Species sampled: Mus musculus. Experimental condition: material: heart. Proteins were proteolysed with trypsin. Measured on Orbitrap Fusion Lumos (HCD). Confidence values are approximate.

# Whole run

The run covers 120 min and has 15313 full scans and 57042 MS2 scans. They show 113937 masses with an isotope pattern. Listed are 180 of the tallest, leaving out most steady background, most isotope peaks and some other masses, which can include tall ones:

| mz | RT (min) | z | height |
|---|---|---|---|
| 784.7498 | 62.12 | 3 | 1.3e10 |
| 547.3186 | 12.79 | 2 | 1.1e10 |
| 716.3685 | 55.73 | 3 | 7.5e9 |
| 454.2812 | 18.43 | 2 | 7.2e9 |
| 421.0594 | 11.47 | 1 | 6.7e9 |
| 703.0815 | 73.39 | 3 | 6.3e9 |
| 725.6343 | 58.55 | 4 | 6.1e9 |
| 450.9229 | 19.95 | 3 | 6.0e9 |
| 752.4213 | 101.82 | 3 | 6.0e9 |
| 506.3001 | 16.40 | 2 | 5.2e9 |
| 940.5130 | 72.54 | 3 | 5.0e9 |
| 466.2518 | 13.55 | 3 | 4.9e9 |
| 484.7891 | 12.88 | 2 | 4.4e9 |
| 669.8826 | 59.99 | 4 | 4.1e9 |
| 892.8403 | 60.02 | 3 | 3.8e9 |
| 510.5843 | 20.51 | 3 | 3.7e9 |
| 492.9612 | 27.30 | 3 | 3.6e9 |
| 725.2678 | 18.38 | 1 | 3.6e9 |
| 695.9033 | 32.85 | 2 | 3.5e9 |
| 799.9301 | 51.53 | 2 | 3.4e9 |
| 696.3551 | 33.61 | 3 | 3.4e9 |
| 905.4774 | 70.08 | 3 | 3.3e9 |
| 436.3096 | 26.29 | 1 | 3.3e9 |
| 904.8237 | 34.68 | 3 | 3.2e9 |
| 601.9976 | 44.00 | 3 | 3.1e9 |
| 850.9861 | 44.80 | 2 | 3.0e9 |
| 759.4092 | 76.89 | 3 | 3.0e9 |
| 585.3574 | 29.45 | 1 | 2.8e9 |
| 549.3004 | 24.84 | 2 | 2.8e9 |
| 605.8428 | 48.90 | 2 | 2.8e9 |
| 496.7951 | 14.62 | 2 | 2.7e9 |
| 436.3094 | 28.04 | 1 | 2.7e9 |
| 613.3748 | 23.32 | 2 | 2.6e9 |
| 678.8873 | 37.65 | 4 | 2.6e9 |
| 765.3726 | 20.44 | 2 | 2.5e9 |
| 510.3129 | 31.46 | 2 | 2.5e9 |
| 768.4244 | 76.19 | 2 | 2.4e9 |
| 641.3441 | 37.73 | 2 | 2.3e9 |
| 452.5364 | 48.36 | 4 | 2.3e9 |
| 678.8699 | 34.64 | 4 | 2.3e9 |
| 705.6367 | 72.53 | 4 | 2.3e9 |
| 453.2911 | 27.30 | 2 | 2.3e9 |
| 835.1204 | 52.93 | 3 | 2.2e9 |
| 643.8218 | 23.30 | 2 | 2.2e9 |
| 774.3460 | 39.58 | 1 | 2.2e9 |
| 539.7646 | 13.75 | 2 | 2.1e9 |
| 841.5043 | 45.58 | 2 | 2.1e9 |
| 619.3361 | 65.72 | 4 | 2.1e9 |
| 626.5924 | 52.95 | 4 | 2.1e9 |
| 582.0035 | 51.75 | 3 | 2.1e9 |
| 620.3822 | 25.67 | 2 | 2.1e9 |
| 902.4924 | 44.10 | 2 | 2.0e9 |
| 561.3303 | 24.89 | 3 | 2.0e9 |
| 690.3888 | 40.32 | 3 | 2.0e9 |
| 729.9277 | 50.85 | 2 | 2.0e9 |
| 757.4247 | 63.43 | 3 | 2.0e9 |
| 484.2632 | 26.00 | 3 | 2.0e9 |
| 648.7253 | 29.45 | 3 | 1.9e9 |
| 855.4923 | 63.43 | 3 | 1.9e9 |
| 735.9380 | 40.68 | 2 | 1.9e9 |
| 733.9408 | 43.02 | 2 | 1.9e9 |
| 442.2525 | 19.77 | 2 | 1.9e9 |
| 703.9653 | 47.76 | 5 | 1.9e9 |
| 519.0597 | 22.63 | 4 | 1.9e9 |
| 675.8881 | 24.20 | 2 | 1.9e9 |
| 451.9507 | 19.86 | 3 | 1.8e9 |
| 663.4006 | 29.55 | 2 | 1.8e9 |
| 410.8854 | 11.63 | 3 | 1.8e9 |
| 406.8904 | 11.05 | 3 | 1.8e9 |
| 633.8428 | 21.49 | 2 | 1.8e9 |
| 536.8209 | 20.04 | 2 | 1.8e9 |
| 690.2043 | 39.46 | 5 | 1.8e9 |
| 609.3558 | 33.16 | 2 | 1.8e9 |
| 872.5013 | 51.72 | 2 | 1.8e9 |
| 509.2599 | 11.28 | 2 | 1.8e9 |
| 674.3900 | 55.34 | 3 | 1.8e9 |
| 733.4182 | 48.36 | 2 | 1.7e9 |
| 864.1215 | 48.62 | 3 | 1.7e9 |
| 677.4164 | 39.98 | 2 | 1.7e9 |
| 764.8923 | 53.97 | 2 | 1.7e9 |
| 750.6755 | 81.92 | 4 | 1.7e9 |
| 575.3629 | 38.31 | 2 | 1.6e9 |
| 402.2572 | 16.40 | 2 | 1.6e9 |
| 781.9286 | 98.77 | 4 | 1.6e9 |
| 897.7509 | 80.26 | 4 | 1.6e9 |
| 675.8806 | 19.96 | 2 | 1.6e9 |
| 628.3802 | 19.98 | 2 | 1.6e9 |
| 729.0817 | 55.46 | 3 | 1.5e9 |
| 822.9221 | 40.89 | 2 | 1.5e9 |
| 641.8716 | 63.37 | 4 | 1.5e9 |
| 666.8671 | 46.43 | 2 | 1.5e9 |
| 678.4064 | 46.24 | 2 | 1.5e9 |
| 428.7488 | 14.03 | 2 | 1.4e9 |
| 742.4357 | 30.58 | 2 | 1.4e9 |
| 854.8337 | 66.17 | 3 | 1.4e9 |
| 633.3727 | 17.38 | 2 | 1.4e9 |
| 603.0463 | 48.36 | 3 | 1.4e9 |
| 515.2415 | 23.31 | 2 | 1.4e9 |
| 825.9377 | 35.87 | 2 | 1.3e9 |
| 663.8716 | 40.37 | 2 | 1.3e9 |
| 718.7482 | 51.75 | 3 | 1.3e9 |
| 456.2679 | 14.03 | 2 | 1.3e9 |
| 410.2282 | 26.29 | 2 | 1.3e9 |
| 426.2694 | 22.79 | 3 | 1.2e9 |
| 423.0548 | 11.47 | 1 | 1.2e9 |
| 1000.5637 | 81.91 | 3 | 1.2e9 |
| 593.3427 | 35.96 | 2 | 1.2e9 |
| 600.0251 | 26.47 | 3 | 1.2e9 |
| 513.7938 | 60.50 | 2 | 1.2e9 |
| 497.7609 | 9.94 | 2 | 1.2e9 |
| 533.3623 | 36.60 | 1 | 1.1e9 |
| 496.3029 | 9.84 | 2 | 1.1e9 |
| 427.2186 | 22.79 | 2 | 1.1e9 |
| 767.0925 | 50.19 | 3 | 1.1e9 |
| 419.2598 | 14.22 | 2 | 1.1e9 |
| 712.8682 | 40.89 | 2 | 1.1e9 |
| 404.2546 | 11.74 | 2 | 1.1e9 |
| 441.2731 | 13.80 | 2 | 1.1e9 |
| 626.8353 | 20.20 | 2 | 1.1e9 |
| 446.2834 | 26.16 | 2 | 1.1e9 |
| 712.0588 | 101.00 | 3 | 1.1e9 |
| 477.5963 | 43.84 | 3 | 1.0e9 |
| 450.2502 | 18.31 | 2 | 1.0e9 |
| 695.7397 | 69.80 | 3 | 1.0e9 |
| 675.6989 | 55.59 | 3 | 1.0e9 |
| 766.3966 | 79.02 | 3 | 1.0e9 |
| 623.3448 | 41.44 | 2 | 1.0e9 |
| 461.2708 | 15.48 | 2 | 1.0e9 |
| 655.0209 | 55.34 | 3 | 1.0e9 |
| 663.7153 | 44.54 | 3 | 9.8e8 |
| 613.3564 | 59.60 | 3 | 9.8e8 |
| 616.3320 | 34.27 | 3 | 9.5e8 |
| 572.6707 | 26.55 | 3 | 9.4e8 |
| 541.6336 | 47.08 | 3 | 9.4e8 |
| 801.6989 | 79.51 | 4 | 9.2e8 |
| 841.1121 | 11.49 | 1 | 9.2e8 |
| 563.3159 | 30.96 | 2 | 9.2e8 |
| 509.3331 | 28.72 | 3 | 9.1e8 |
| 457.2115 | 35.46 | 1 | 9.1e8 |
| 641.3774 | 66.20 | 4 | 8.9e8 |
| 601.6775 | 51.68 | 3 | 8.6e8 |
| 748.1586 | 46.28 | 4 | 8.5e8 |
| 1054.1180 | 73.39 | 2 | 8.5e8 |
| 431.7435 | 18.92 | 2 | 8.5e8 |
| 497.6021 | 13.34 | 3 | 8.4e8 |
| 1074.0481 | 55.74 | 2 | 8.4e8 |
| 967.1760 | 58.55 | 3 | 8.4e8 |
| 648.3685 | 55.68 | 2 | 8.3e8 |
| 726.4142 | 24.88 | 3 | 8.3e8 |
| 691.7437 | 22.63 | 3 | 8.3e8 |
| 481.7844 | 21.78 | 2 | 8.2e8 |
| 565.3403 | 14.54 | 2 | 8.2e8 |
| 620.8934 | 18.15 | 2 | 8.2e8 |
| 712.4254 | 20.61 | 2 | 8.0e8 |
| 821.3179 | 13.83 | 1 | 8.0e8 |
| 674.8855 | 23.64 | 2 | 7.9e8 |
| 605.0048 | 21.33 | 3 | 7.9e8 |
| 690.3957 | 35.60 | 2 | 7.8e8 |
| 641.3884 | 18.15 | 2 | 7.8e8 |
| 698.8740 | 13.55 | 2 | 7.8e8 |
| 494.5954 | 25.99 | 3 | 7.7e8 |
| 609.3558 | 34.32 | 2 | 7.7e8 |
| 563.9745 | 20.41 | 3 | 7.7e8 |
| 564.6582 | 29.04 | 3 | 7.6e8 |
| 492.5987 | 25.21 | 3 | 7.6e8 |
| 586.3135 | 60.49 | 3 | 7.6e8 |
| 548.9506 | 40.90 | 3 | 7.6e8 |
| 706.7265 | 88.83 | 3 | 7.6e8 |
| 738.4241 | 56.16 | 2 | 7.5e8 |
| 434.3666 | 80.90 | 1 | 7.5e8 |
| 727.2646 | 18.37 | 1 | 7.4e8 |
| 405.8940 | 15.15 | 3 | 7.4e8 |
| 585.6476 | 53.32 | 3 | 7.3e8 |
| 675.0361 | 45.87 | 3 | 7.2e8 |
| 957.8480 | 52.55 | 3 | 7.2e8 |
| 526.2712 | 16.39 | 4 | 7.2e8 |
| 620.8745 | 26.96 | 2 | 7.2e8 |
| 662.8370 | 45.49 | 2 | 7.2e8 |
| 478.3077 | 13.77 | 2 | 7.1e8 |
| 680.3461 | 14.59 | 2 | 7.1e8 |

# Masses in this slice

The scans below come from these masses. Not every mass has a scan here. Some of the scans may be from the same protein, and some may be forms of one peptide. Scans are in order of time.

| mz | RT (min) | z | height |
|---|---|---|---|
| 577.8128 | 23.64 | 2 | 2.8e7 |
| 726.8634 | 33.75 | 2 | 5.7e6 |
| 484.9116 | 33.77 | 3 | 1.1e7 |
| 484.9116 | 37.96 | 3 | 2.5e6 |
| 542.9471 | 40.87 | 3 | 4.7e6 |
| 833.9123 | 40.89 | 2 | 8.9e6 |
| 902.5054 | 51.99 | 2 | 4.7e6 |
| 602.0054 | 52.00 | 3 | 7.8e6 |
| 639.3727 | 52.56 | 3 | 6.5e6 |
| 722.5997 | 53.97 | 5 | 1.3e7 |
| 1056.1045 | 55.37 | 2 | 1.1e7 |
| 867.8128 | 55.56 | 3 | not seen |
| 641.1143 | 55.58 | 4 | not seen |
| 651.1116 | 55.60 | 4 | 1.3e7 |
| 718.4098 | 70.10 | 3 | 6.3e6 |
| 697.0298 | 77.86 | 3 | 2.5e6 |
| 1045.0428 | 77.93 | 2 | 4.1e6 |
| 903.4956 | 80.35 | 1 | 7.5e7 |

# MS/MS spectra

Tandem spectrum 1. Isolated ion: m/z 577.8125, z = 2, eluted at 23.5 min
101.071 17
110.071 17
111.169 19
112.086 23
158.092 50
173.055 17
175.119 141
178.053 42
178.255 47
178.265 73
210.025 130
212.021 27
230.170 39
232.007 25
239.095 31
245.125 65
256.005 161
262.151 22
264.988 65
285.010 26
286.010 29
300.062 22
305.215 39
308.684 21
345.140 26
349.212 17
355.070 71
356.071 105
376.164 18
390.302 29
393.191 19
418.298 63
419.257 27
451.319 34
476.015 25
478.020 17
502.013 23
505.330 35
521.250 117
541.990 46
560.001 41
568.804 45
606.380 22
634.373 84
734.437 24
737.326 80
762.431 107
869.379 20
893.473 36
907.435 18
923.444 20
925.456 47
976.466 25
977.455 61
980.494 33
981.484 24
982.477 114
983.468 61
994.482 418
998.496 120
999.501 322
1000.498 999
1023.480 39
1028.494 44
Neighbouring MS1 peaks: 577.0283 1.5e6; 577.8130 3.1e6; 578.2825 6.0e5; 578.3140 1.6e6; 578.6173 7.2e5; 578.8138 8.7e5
Best match: (tmtpro)-LSEQMSR - 99%
Protein: Protein-cysteine N-palmitoyltransferase HHAT-like protein (Hhatl, Q9D1G3)
Marked peaks: {"imm(Q)": 101.071, "imm(R-17)": 112.086, "y1-17": 158.092, "y1": 175.119, "y2-17": 245.125, "y2": 262.151, "cleaved tag": 305.215, "internal SEQ": 345.140, "y3-17": 376.164, "a1": 390.302, "y3": 393.191, "b1": 418.298, "b2": 505.330, "y4": 521.250, "p-18^2": 568.804, "a3": 606.380, "b3": 634.373, "a4": 734.437, "y6": 737.326, "b4": 762.431, "b5": 893.473, "b6": 980.494}

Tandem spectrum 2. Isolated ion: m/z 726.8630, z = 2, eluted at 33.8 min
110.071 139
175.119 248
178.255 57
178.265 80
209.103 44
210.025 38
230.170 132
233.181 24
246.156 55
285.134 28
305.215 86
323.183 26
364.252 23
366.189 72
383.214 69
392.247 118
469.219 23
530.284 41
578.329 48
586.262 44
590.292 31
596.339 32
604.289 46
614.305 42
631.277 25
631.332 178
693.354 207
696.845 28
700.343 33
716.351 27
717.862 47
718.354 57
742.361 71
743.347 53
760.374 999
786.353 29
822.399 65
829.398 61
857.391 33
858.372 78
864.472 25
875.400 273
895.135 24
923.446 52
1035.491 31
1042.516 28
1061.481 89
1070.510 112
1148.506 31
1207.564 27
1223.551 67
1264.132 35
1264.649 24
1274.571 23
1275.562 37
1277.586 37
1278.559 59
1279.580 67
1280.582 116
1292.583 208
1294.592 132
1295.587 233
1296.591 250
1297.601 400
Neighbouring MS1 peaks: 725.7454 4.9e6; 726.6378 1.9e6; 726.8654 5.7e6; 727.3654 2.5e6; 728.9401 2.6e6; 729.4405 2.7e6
Best match: (tmtpro)-SWN(deam)ETFHAR - 99%
Protein: ATP synthase peripheral stalk subunit d, mitochondrial (Atp5pd, Q9DCX2)
Marked peaks: {"imm(H)": 110.071, "y1": 175.119, "internal HA": 209.103, "y2": 246.156, "internal FH": 285.134, "cleaved tag": 305.215, "a1": 364.252, "y3-17": 366.189, "y3": 383.214, "b1": 392.247, "y4": 530.284, "b2": 578.329, "b7^2": 604.289, "y5-17": 614.305, "y5": 631.332, "b3": 693.354, "p-18^2": 717.862, "p-17^2": 718.354, "y6-18": 742.361, "y6-17": 743.347, "y6": 760.374, "b4": 822.399, "y7-18": 857.391, "y7-17": 858.372, "y7": 875.400, "b5": 923.446, "a6": 1042.516, "y8": 1061.481, "b6": 1070.510, "b7": 1207.564}

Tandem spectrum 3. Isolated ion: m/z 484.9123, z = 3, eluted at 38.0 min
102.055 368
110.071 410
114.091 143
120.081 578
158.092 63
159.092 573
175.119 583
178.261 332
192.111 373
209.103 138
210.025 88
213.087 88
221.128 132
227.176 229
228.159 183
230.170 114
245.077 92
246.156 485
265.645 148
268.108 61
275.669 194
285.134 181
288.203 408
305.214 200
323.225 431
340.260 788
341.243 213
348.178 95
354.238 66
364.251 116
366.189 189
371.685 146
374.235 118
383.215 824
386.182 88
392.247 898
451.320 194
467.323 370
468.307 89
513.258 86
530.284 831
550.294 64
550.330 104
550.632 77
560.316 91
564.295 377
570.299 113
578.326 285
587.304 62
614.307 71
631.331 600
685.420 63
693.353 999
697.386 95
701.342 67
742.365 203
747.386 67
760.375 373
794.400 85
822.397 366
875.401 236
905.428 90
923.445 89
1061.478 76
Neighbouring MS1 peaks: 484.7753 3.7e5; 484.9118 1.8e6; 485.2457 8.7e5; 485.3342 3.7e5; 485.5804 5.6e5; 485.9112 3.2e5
Same neutral mass as scan 2, at another charge, but 4 min later. Recurring here: scan 2's y1, y2, y3, y4, y5, y6, y7 and y8.
Best match: (tmtpro)-SWN(deam)ETFHAR - 99%
Protein: ATP synthase peripheral stalk subunit d, mitochondrial (Atp5pd, Q9DCX2)
Marked peaks: {"imm(E)": 102.055, "imm(H)": 110.071, "imm(F)": 120.081, "y1-17": 158.092, "imm(W)": 159.092, "y1": 175.119, "y3^2": 192.111, "internal HA": 209.103, "internal N(deam)E": 245.077, "y2": 246.156, "y4^2": 265.645, "internal FH": 285.134, "cleaved tag": 305.214, "a1": 364.251, "y3-17": 366.189, "y6-18^2": 371.685, "y3": 383.215, "internal TFH": 386.182, "b1": 392.247, "y4-17": 513.258, "y4": 530.284, "a2": 550.330, "b2-18": 560.316, "b2": 578.326, "y5-17": 614.307, "y5": 631.331, "b3": 693.353, "y6-18": 742.365, "y6": 760.375, "a4": 794.400, "b4": 822.397, "y7": 875.401, "b5-18": 905.428, "b5": 923.445, "y8": 1061.478}

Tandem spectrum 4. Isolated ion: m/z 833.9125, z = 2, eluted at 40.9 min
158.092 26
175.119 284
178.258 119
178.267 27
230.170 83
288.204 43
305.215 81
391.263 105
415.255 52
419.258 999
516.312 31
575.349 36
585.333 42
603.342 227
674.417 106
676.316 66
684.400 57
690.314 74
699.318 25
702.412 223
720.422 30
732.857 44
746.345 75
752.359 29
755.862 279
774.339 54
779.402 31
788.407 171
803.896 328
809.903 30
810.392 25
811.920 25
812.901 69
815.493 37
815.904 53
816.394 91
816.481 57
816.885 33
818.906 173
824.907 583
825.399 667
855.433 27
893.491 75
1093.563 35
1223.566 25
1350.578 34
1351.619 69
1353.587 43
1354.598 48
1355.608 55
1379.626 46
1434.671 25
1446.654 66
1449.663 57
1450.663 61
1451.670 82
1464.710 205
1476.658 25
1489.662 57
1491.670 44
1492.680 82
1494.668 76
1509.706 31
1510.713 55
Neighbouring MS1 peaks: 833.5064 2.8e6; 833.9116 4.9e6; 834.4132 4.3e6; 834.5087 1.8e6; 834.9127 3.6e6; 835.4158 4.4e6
Best match: (tmtpro)-SC(cam)AEFVSGSQLR, carrying a sodium ion in place of a proton (+21.982 Da) at an undetermined site - 30%
Protein: ATP synthase peripheral stalk subunit d, mitochondrial (Atp5pd, Q9DCX2), if the peptide is right
Marked peaks: {"y1-17": 158.092, "y1": 175.119, "y2": 288.204, "cleaved tag": 305.215, "a4": 746.345, "b4": 774.339, "p-18^2": 824.907, "p-17^2": 825.399, "y8": 893.491, "a10": 1351.619, "b10": 1379.626}

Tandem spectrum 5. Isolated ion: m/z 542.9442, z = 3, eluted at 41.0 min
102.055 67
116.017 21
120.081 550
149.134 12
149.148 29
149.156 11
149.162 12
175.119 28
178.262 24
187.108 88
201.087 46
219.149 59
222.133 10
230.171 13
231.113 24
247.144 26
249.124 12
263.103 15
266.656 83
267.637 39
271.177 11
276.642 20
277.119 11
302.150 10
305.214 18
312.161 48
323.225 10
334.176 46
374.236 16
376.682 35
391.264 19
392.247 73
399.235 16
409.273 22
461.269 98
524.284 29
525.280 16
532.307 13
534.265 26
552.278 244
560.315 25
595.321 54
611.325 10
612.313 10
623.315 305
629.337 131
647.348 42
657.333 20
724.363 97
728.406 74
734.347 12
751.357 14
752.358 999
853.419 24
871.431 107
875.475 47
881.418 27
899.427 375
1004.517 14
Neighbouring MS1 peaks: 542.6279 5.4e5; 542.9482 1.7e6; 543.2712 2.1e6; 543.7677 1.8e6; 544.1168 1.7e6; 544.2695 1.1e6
Best match: (tmtpro)-SC(cam)AEFVS(-h2o)GSQLR - 45% or (tmtpro)-SC(cam)AEFVSGS(-h2o)QLR - 40%
Same sequence; the site is what is uncertain.
Protein: ATP synthase peripheral stalk subunit d, mitochondrial (Atp5pd, Q9DCX2)
Marked peaks (first sequence): {"imm(E)": 102.055, "imm(F)": 120.081, "y1": 175.119, "internal AE": 201.087, "internal FV-28": 219.149, "internal FV": 247.144, "internal EF-28": 249.124, "y2-17": 271.177, "internal EF": 277.119, "cleaved tag": 305.214, "b1": 392.247, "y3-17": 399.235, "a2": 524.284, "b2-18": 534.265, "b2": 552.278, "y5": 560.315, "a3": 595.321, "y6-18": 611.325, "y6-17": 612.313, "b3": 623.315, "y6": 629.337, "a4": 724.363, "y7": 728.406, "b4-18": 734.347, "b4": 752.358, "a5": 871.431, "y8": 875.475, "b5-18": 881.418, "b5": 899.427, "y9": 1004.517}

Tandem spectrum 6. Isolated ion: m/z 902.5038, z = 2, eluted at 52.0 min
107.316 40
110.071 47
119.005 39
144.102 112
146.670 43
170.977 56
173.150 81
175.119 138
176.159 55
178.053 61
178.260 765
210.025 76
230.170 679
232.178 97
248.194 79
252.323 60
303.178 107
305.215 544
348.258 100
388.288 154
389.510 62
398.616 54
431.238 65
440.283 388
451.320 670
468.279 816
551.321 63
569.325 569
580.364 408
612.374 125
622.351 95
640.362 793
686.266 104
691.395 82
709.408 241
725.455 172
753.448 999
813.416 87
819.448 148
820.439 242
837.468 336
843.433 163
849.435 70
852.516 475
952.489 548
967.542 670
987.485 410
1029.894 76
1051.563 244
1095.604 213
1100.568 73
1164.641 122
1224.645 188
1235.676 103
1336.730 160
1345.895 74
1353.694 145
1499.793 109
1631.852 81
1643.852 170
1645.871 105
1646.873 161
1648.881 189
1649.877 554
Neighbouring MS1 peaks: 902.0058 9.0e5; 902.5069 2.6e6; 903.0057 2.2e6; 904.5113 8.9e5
Best match: (tmtpro)-YTALVDQEEK(tmtpro) - 99%
Protein: ATP synthase peripheral stalk subunit d, mitochondrial (Atp5pd, Q9DCX2)
Marked peaks: {"cleaved tag": 305.215, "a1": 440.283, "y1": 451.320, "b1": 468.279, "b2-18": 551.321, "b2": 569.325, "y2": 580.364, "a3": 612.374, "b3-18": 622.351, "b3": 640.362, "y3-18": 691.395, "y3": 709.408, "a4": 725.455, "b4": 753.448, "y4-18": 819.448, "y4-17": 820.439, "y4": 837.468, "b5": 852.516, "y5": 952.489, "b6": 967.542, "y6": 1051.563, "b7": 1095.604, "y7": 1164.641, "b8": 1224.645, "y8": 1235.676, "y9": 1336.730, "b9": 1353.694}

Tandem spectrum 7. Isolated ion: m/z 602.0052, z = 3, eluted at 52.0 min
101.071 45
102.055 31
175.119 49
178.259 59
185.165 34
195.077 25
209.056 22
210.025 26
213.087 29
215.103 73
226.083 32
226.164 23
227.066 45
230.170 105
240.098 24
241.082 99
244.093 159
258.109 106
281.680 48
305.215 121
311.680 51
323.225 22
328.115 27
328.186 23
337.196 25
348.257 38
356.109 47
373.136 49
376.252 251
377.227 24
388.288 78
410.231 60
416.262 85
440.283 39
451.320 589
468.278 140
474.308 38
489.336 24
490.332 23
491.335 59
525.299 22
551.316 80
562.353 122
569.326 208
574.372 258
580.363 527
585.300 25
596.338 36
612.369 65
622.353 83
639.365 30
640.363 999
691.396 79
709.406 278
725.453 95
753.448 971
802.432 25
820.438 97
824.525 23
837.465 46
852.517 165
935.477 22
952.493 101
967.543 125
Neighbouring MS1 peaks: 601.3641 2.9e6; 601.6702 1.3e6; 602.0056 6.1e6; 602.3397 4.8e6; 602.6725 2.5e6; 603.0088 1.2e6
The same neutral mass as scan 6, at another charge and at about the same time. The peaks in common include that scan's b4, b5, b6, y1, y2, y3, y4 and y5.
Best match: (tmtpro)-YTALVDQEEK(tmtpro) - 99%
Protein: ATP synthase peripheral stalk subunit d, mitochondrial (Atp5pd, Q9DCX2)
Marked peaks: {"imm(Q)": 101.071, "imm(E)": 102.055, "internal VD": 215.103, "y1^2": 226.164, "internal QE-18": 240.098, "internal DQ": 244.093, "internal QE": 258.109, "y2-18^2": 281.680, "cleaved tag": 305.215, "internal LVD": 328.186, "internal DQE": 373.136, "y4-18^2": 410.231, "a1": 440.283, "y1": 451.320, "b1": 468.278, "b2-18": 551.316, "y2-18": 562.353, "b2": 569.326, "y2": 580.363, "a3": 612.369, "b3-18": 622.353, "b3": 640.363, "y3-18": 691.396, "y3": 709.406, "a4": 725.453, "b4": 753.448, "y4-17": 820.438, "a5": 824.525, "y4": 837.465, "b5": 852.517, "y5": 952.493, "b6": 967.543}

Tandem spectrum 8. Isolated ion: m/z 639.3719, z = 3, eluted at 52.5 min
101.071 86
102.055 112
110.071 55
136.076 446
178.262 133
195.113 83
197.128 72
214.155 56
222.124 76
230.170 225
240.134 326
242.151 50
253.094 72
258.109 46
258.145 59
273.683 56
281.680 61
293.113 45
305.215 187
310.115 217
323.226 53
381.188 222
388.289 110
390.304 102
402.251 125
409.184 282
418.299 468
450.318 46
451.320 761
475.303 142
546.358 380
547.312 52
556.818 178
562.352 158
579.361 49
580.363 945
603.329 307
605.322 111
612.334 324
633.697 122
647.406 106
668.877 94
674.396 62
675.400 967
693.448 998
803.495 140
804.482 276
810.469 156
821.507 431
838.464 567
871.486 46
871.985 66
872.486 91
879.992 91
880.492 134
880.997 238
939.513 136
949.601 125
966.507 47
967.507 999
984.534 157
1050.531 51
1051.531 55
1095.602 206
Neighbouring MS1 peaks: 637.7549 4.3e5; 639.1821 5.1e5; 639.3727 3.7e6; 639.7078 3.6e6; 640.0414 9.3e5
Best match: IQEYEK(tmtpro)QLEK(tmtpro) - 99%
Protein: ATP synthase peripheral stalk subunit d, mitochondrial (Atp5pd, Q9DCX2)
Marked peaks: {"imm(Q)": 101.071, "imm(E)": 102.055, "imm(Y)": 136.076, "a2": 214.155, "b2": 242.151, "internal QE": 258.109, "y2-18^2": 281.680, "internal EY": 293.113, "cleaved tag": 305.215, "y4-18^2": 402.251, "y1": 451.320, "y2-18": 562.352, "y2": 580.363, "b7-18^2": 603.329, "b7^2": 612.334, "p-17^3": 633.697, "b8^2": 668.877, "y3": 693.448, "y4-18": 803.495, "y4-17": 804.482, "y4": 821.507, "b6": 1095.602}

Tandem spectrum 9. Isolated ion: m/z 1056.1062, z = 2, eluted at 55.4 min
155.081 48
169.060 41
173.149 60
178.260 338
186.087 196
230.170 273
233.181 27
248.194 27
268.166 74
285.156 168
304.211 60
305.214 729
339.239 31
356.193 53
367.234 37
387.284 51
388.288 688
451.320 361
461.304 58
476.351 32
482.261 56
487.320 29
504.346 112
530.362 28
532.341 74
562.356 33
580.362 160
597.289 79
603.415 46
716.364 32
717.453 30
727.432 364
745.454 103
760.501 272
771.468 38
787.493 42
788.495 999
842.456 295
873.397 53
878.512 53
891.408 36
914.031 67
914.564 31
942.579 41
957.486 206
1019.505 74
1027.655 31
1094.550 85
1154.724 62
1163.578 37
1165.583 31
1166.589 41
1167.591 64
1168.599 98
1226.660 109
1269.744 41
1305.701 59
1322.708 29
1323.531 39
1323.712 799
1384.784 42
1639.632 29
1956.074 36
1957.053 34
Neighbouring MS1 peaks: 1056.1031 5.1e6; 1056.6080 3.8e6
Best match: ANVAK(tmtpro)PGLVDDFEK(tmtpro) - 99%
Protein: ATP synthase peripheral stalk subunit d, mitochondrial (Atp5pd, Q9DCX2)
Marked peaks: {"internal PG": 155.081, "b2-17": 169.060, "b2": 186.087, "internal PGL": 268.166, "b3": 285.156, "cleaved tag": 305.214, "b4": 356.193, "internal PGLV": 367.234, "y1": 451.320, "internal AK(tmtpro)-28": 476.351, "internal PGLVD": 482.261, "internal AK(tmtpro)": 504.346, "internal K(tmtpro)P": 530.362, "y2-18": 562.356, "y2": 580.362, "internal PGLVDD": 597.289, "internal VAK(tmtpro)": 603.415, "y3": 727.432, "a5": 760.501, "b5-17": 771.468, "b5": 788.495, "y4": 842.456, "y10^2": 878.512, "y11^2": 914.031, "b7": 942.579, "y5": 957.486, "b9": 1154.724, "y8": 1226.660, "b10": 1269.744, "y9-18": 1305.701, "y9": 1323.712, "b11": 1384.784}

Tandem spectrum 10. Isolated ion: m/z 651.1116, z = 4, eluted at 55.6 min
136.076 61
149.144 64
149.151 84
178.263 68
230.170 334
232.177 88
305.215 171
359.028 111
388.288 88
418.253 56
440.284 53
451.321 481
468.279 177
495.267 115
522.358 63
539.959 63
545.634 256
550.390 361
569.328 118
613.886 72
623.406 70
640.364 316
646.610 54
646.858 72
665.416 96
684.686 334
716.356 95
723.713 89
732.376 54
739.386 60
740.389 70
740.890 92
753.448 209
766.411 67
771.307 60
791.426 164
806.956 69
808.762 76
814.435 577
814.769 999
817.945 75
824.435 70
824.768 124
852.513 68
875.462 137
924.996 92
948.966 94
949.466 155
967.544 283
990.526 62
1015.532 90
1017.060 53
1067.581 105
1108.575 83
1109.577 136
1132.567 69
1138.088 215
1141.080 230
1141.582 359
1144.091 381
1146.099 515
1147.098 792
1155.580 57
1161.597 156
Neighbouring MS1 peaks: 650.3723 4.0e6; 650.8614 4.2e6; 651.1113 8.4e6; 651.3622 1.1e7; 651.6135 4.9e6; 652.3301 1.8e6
Best match: no confident match

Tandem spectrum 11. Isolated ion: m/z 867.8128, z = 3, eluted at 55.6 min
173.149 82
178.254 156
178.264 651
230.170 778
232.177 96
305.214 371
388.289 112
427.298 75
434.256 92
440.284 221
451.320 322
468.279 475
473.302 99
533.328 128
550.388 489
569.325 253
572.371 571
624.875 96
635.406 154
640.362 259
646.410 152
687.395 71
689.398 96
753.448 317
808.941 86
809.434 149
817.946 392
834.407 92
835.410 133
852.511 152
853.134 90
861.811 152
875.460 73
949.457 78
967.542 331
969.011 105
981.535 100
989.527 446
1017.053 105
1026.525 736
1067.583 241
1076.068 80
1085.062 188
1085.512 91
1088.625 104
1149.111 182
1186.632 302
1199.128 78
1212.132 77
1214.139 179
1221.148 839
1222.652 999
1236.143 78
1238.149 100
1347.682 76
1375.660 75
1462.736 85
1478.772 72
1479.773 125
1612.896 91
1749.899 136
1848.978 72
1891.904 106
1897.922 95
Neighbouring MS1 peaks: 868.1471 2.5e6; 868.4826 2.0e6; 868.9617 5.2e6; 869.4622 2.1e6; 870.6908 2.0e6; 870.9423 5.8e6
Against scan 7, the neutral mass is about 797.42 Da heavier. Recurring here: that scan's b1, b2, b3, b4, b5, b6 and y1. Shifted by that mass, divided by the ion's charge: scan 7's y1^2 to 624.875 (y5^2 here), y5 to 1749.899 (y9 here).
Best match: (tmtpro)-YTALVDQEEK(tmtpro)EDVK(tmtpro) with a sodium ion in place of a proton (+21.982 Da) (unlocalised) - 90%
Protein: ATP synthase peripheral stalk subunit d, mitochondrial (Atp5pd, Q9DCX2)
Marked peaks: {"cleaved tag": 305.214, "a1": 440.284, "y1": 451.320, "b1": 468.279, "y2": 550.388, "b2": 569.325, "y5^2": 624.875, "b3": 640.362, "y3": 687.395, "y6^2": 689.398, "b4": 753.448, "y8-18^2": 808.941, "y8-17^2": 809.434, "y8^2": 817.946, "b5": 852.511, "p-18^3": 861.811, "y9^2": 875.460, "b6": 967.542, "y11^2": 981.535, "y12^2": 1017.053, "b12^2": 1026.525, "y13^2": 1067.583, "y9": 1749.899, "y10": 1848.978}

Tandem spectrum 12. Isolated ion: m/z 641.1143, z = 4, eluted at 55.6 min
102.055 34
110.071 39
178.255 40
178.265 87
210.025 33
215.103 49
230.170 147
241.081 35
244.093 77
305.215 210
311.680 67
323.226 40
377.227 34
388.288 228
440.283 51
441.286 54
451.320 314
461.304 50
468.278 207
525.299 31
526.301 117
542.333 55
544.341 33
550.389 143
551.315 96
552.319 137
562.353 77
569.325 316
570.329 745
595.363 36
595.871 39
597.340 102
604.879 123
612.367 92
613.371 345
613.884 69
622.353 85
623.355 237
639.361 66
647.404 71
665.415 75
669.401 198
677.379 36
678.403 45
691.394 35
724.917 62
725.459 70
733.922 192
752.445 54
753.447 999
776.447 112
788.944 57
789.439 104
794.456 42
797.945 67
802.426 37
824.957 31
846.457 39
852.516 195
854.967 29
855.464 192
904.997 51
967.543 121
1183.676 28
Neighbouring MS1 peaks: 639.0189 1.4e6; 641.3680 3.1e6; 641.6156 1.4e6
Best match: no confident match

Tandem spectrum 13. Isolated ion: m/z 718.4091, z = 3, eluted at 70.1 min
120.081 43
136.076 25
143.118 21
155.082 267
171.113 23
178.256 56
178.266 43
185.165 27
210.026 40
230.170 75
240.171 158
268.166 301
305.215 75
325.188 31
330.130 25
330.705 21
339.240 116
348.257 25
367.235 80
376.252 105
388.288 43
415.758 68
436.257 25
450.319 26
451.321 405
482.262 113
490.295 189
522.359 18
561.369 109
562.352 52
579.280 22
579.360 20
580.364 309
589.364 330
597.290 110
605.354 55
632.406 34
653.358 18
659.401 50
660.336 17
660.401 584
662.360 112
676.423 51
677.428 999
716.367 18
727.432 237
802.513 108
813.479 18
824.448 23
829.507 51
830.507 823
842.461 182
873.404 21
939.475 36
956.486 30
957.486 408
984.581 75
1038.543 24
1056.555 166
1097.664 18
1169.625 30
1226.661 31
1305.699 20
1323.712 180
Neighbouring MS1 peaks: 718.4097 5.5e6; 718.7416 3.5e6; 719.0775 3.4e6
Compared with scan 9, this peptide measures about 42.01 Da heavier. Shared peaks include scan 9's y1, y2, y3, y4, y5, y8 and y9. Shifted by that mass: that scan's b5 to 830.507, b7 to 984.581.
Best match: (tmtpro)-ANVAK(ac)PGLVDDFEK(tmtpro) - 90%
Protein: ATP synthase peripheral stalk subunit d, mitochondrial (Atp5pd, Q9DCX2)
Marked peaks: {"imm(F)": 120.081, "imm(K(ac))": 143.118, "internal PG": 155.082, "internal VA": 171.113, "internal K(ac)P-28": 240.171, "internal K(ac)P": 268.166, "cleaved tag": 305.215, "internal K(ac)PG": 325.188, "internal VDD": 330.130, "a1": 348.257, "internal PGLV": 367.235, "b1": 376.252, "b5^2": 415.758, "y1": 451.321, "internal PGLVD": 482.262, "b2": 490.295, "a3": 561.369, "y2-18": 562.352, "y2": 580.364, "b3": 589.364, "internal PGLVDD": 597.290, "a4": 632.406, "y9-18^2": 653.358, "b4": 660.401, "y9^2": 662.360, "y3": 727.432, "a5": 802.513, "b5-17": 813.479, "y4-18": 824.448, "b5": 830.507, "y4": 842.461, "y5-18": 939.475, "y5": 957.486, "b7": 984.581, "y6-18": 1038.543, "y6": 1056.555, "b8": 1097.664, "y8": 1226.661, "y9-18": 1305.699, "y9": 1323.712}

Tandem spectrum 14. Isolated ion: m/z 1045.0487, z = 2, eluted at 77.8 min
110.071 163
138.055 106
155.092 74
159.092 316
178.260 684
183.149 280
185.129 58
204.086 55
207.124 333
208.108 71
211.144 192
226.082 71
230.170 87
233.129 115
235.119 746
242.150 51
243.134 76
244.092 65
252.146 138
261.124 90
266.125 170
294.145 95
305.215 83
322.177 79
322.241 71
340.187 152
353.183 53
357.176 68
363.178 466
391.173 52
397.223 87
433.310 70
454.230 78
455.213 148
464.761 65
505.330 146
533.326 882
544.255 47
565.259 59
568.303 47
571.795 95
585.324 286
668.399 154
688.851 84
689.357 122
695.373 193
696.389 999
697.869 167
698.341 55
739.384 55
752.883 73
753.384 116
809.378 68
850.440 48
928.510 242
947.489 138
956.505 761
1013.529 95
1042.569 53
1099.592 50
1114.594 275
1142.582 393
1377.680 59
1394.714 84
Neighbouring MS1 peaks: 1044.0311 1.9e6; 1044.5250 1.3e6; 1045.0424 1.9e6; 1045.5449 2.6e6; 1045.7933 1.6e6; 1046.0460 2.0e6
Best match: (tmtpro)-K(succ)YPYWPHQPIENL - 90%
Protein: ATP synthase peripheral stalk subunit d, mitochondrial (Atp5pd, Q9DCX2)
Marked peaks: {"imm(H)": 110.071, "imm(W)": 159.092, "internal PI-28": 183.149, "internal PH-28": 207.124, "internal PI": 211.144, "internal EN-18": 226.082, "internal YP-28": 233.129, "internal PH": 235.119, "internal IE": 243.134, "internal EN": 244.092, "internal YP": 261.124, "internal HQ": 266.125, "cleaved tag": 305.215, "internal PIE-18": 322.177, "internal PIE": 340.187, "y3-18": 357.176, "internal PHQ": 363.178, "internal PIEN": 454.230, "a1": 505.330, "b1": 533.326, "internal PYWP": 544.255, "y5-17": 568.303, "y5": 585.324, "a2": 668.399, "b7^2": 688.851, "b7^2 isotope": 689.357, "y6-18": 695.373, "b2": 696.389, "b8^2": 752.883, "b8^2 isotope": 753.384, "y7": 850.440, "a4": 928.510, "y8": 947.489, "b4": 956.505, "a5": 1114.594, "b5": 1142.582}

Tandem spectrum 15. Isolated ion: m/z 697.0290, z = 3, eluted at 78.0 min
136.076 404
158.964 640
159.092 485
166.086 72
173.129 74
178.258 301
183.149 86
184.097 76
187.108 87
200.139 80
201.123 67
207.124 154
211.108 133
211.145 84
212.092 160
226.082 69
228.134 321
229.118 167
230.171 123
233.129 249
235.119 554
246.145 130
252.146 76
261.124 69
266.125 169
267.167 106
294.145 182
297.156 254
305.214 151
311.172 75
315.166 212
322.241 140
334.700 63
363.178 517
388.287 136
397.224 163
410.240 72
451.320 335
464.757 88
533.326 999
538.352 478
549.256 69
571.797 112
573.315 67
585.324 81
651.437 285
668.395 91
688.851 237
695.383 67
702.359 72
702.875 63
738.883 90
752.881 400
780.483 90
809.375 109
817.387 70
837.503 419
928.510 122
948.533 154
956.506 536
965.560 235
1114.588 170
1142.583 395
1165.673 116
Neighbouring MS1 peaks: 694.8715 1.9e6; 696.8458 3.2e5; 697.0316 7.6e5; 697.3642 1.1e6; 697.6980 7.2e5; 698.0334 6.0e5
The same neutral mass as scan 14, at another charge and at about the same time. Shared peaks include that scan's b1, b4, b5, b7^2, b8^2 and y5.
Best match: (tmtpro)-K(succ)YPYWPHQPIENL - 90%
Protein: ATP synthase peripheral stalk subunit d, mitochondrial (Atp5pd, Q9DCX2)
Marked peaks: {"imm(Y)": 136.076, "imm(W)": 159.092, "y2-18": 228.134, "y2-17": 229.118, "y2": 246.145, "b1^2": 267.167, "cleaved tag": 305.214, "internal PHQ": 363.178, "b3^2": 397.224, "b1": 533.326, "internal WPHQ": 549.256, "b5^2": 571.797, "internal PHQPI": 573.315, "y5": 585.324, "a2": 668.395, "b7^2": 688.851, "internal PHQPIE": 702.359, "b8^2": 752.881, "internal PYWPHQ": 809.375, "a4": 928.510, "b4": 956.506, "a5": 1114.588, "b5": 1142.583}

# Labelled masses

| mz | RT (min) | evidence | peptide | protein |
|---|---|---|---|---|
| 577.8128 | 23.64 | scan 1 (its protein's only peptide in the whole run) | (tmtpro)-LSEQMSR | Hhatl (rests on one peptide) |
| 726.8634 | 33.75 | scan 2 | (tmtpro)-SWN(deam)ETFHAR | Atp5pd |
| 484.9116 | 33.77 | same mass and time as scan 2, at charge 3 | (tmtpro)-SWN(deam)ETFHAR | Atp5pd |
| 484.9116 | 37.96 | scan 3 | (tmtpro)-SWN(deam)ETFHAR | Atp5pd |
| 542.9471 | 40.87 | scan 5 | (tmtpro)-SC(cam)AEFVS(-h2o)GSQLR (site uncertain) | Atp5pd |
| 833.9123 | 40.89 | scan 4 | (tmtpro)-SC(cam)AEFVSGSQLR and a sodium ion in place of a proton (+21.982 Da), position not fixed by the fragments (only a guess) | Atp5pd, if the peptide is right |
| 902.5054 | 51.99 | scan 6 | (tmtpro)-YTALVDQEEK(tmtpro) | Atp5pd |
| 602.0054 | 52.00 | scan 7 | (tmtpro)-YTALVDQEEK(tmtpro) | Atp5pd |
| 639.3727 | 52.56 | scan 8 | IQEYEK(tmtpro)QLEK(tmtpro) | Atp5pd |
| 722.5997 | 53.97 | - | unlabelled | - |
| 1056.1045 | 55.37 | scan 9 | ANVAK(tmtpro)PGLVDDFEK(tmtpro) | Atp5pd |
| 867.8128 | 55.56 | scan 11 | (tmtpro)-YTALVDQEEK(tmtpro)EDVK(tmtpro) with a sodium ion in place of a proton (+21.982 Da) (unlocalised) | Atp5pd |
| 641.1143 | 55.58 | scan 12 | unlabelled | - |
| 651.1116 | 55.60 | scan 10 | unlabelled | - |
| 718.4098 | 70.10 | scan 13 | (tmtpro)-ANVAK(ac)PGLVDDFEK(tmtpro) | Atp5pd |
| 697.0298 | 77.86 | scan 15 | (tmtpro)-K(succ)YPYWPHQPIENL | Atp5pd |
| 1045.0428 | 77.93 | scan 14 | (tmtpro)-K(succ)YPYWPHQPIENL | Atp5pd |
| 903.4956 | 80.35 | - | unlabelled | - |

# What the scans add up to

- Scans 2, 3, 5, 6, 7, 8, 9, 11, 13, 14 and 15: 7 peptides of ATP synthase peripheral stalk subunit d, mitochondrial (Atp5pd, Q9DCX2). These scans cover residues 33-41, 59-72, 86-121 and 149-161 of its 161 residues. Scan 4 may belong here too.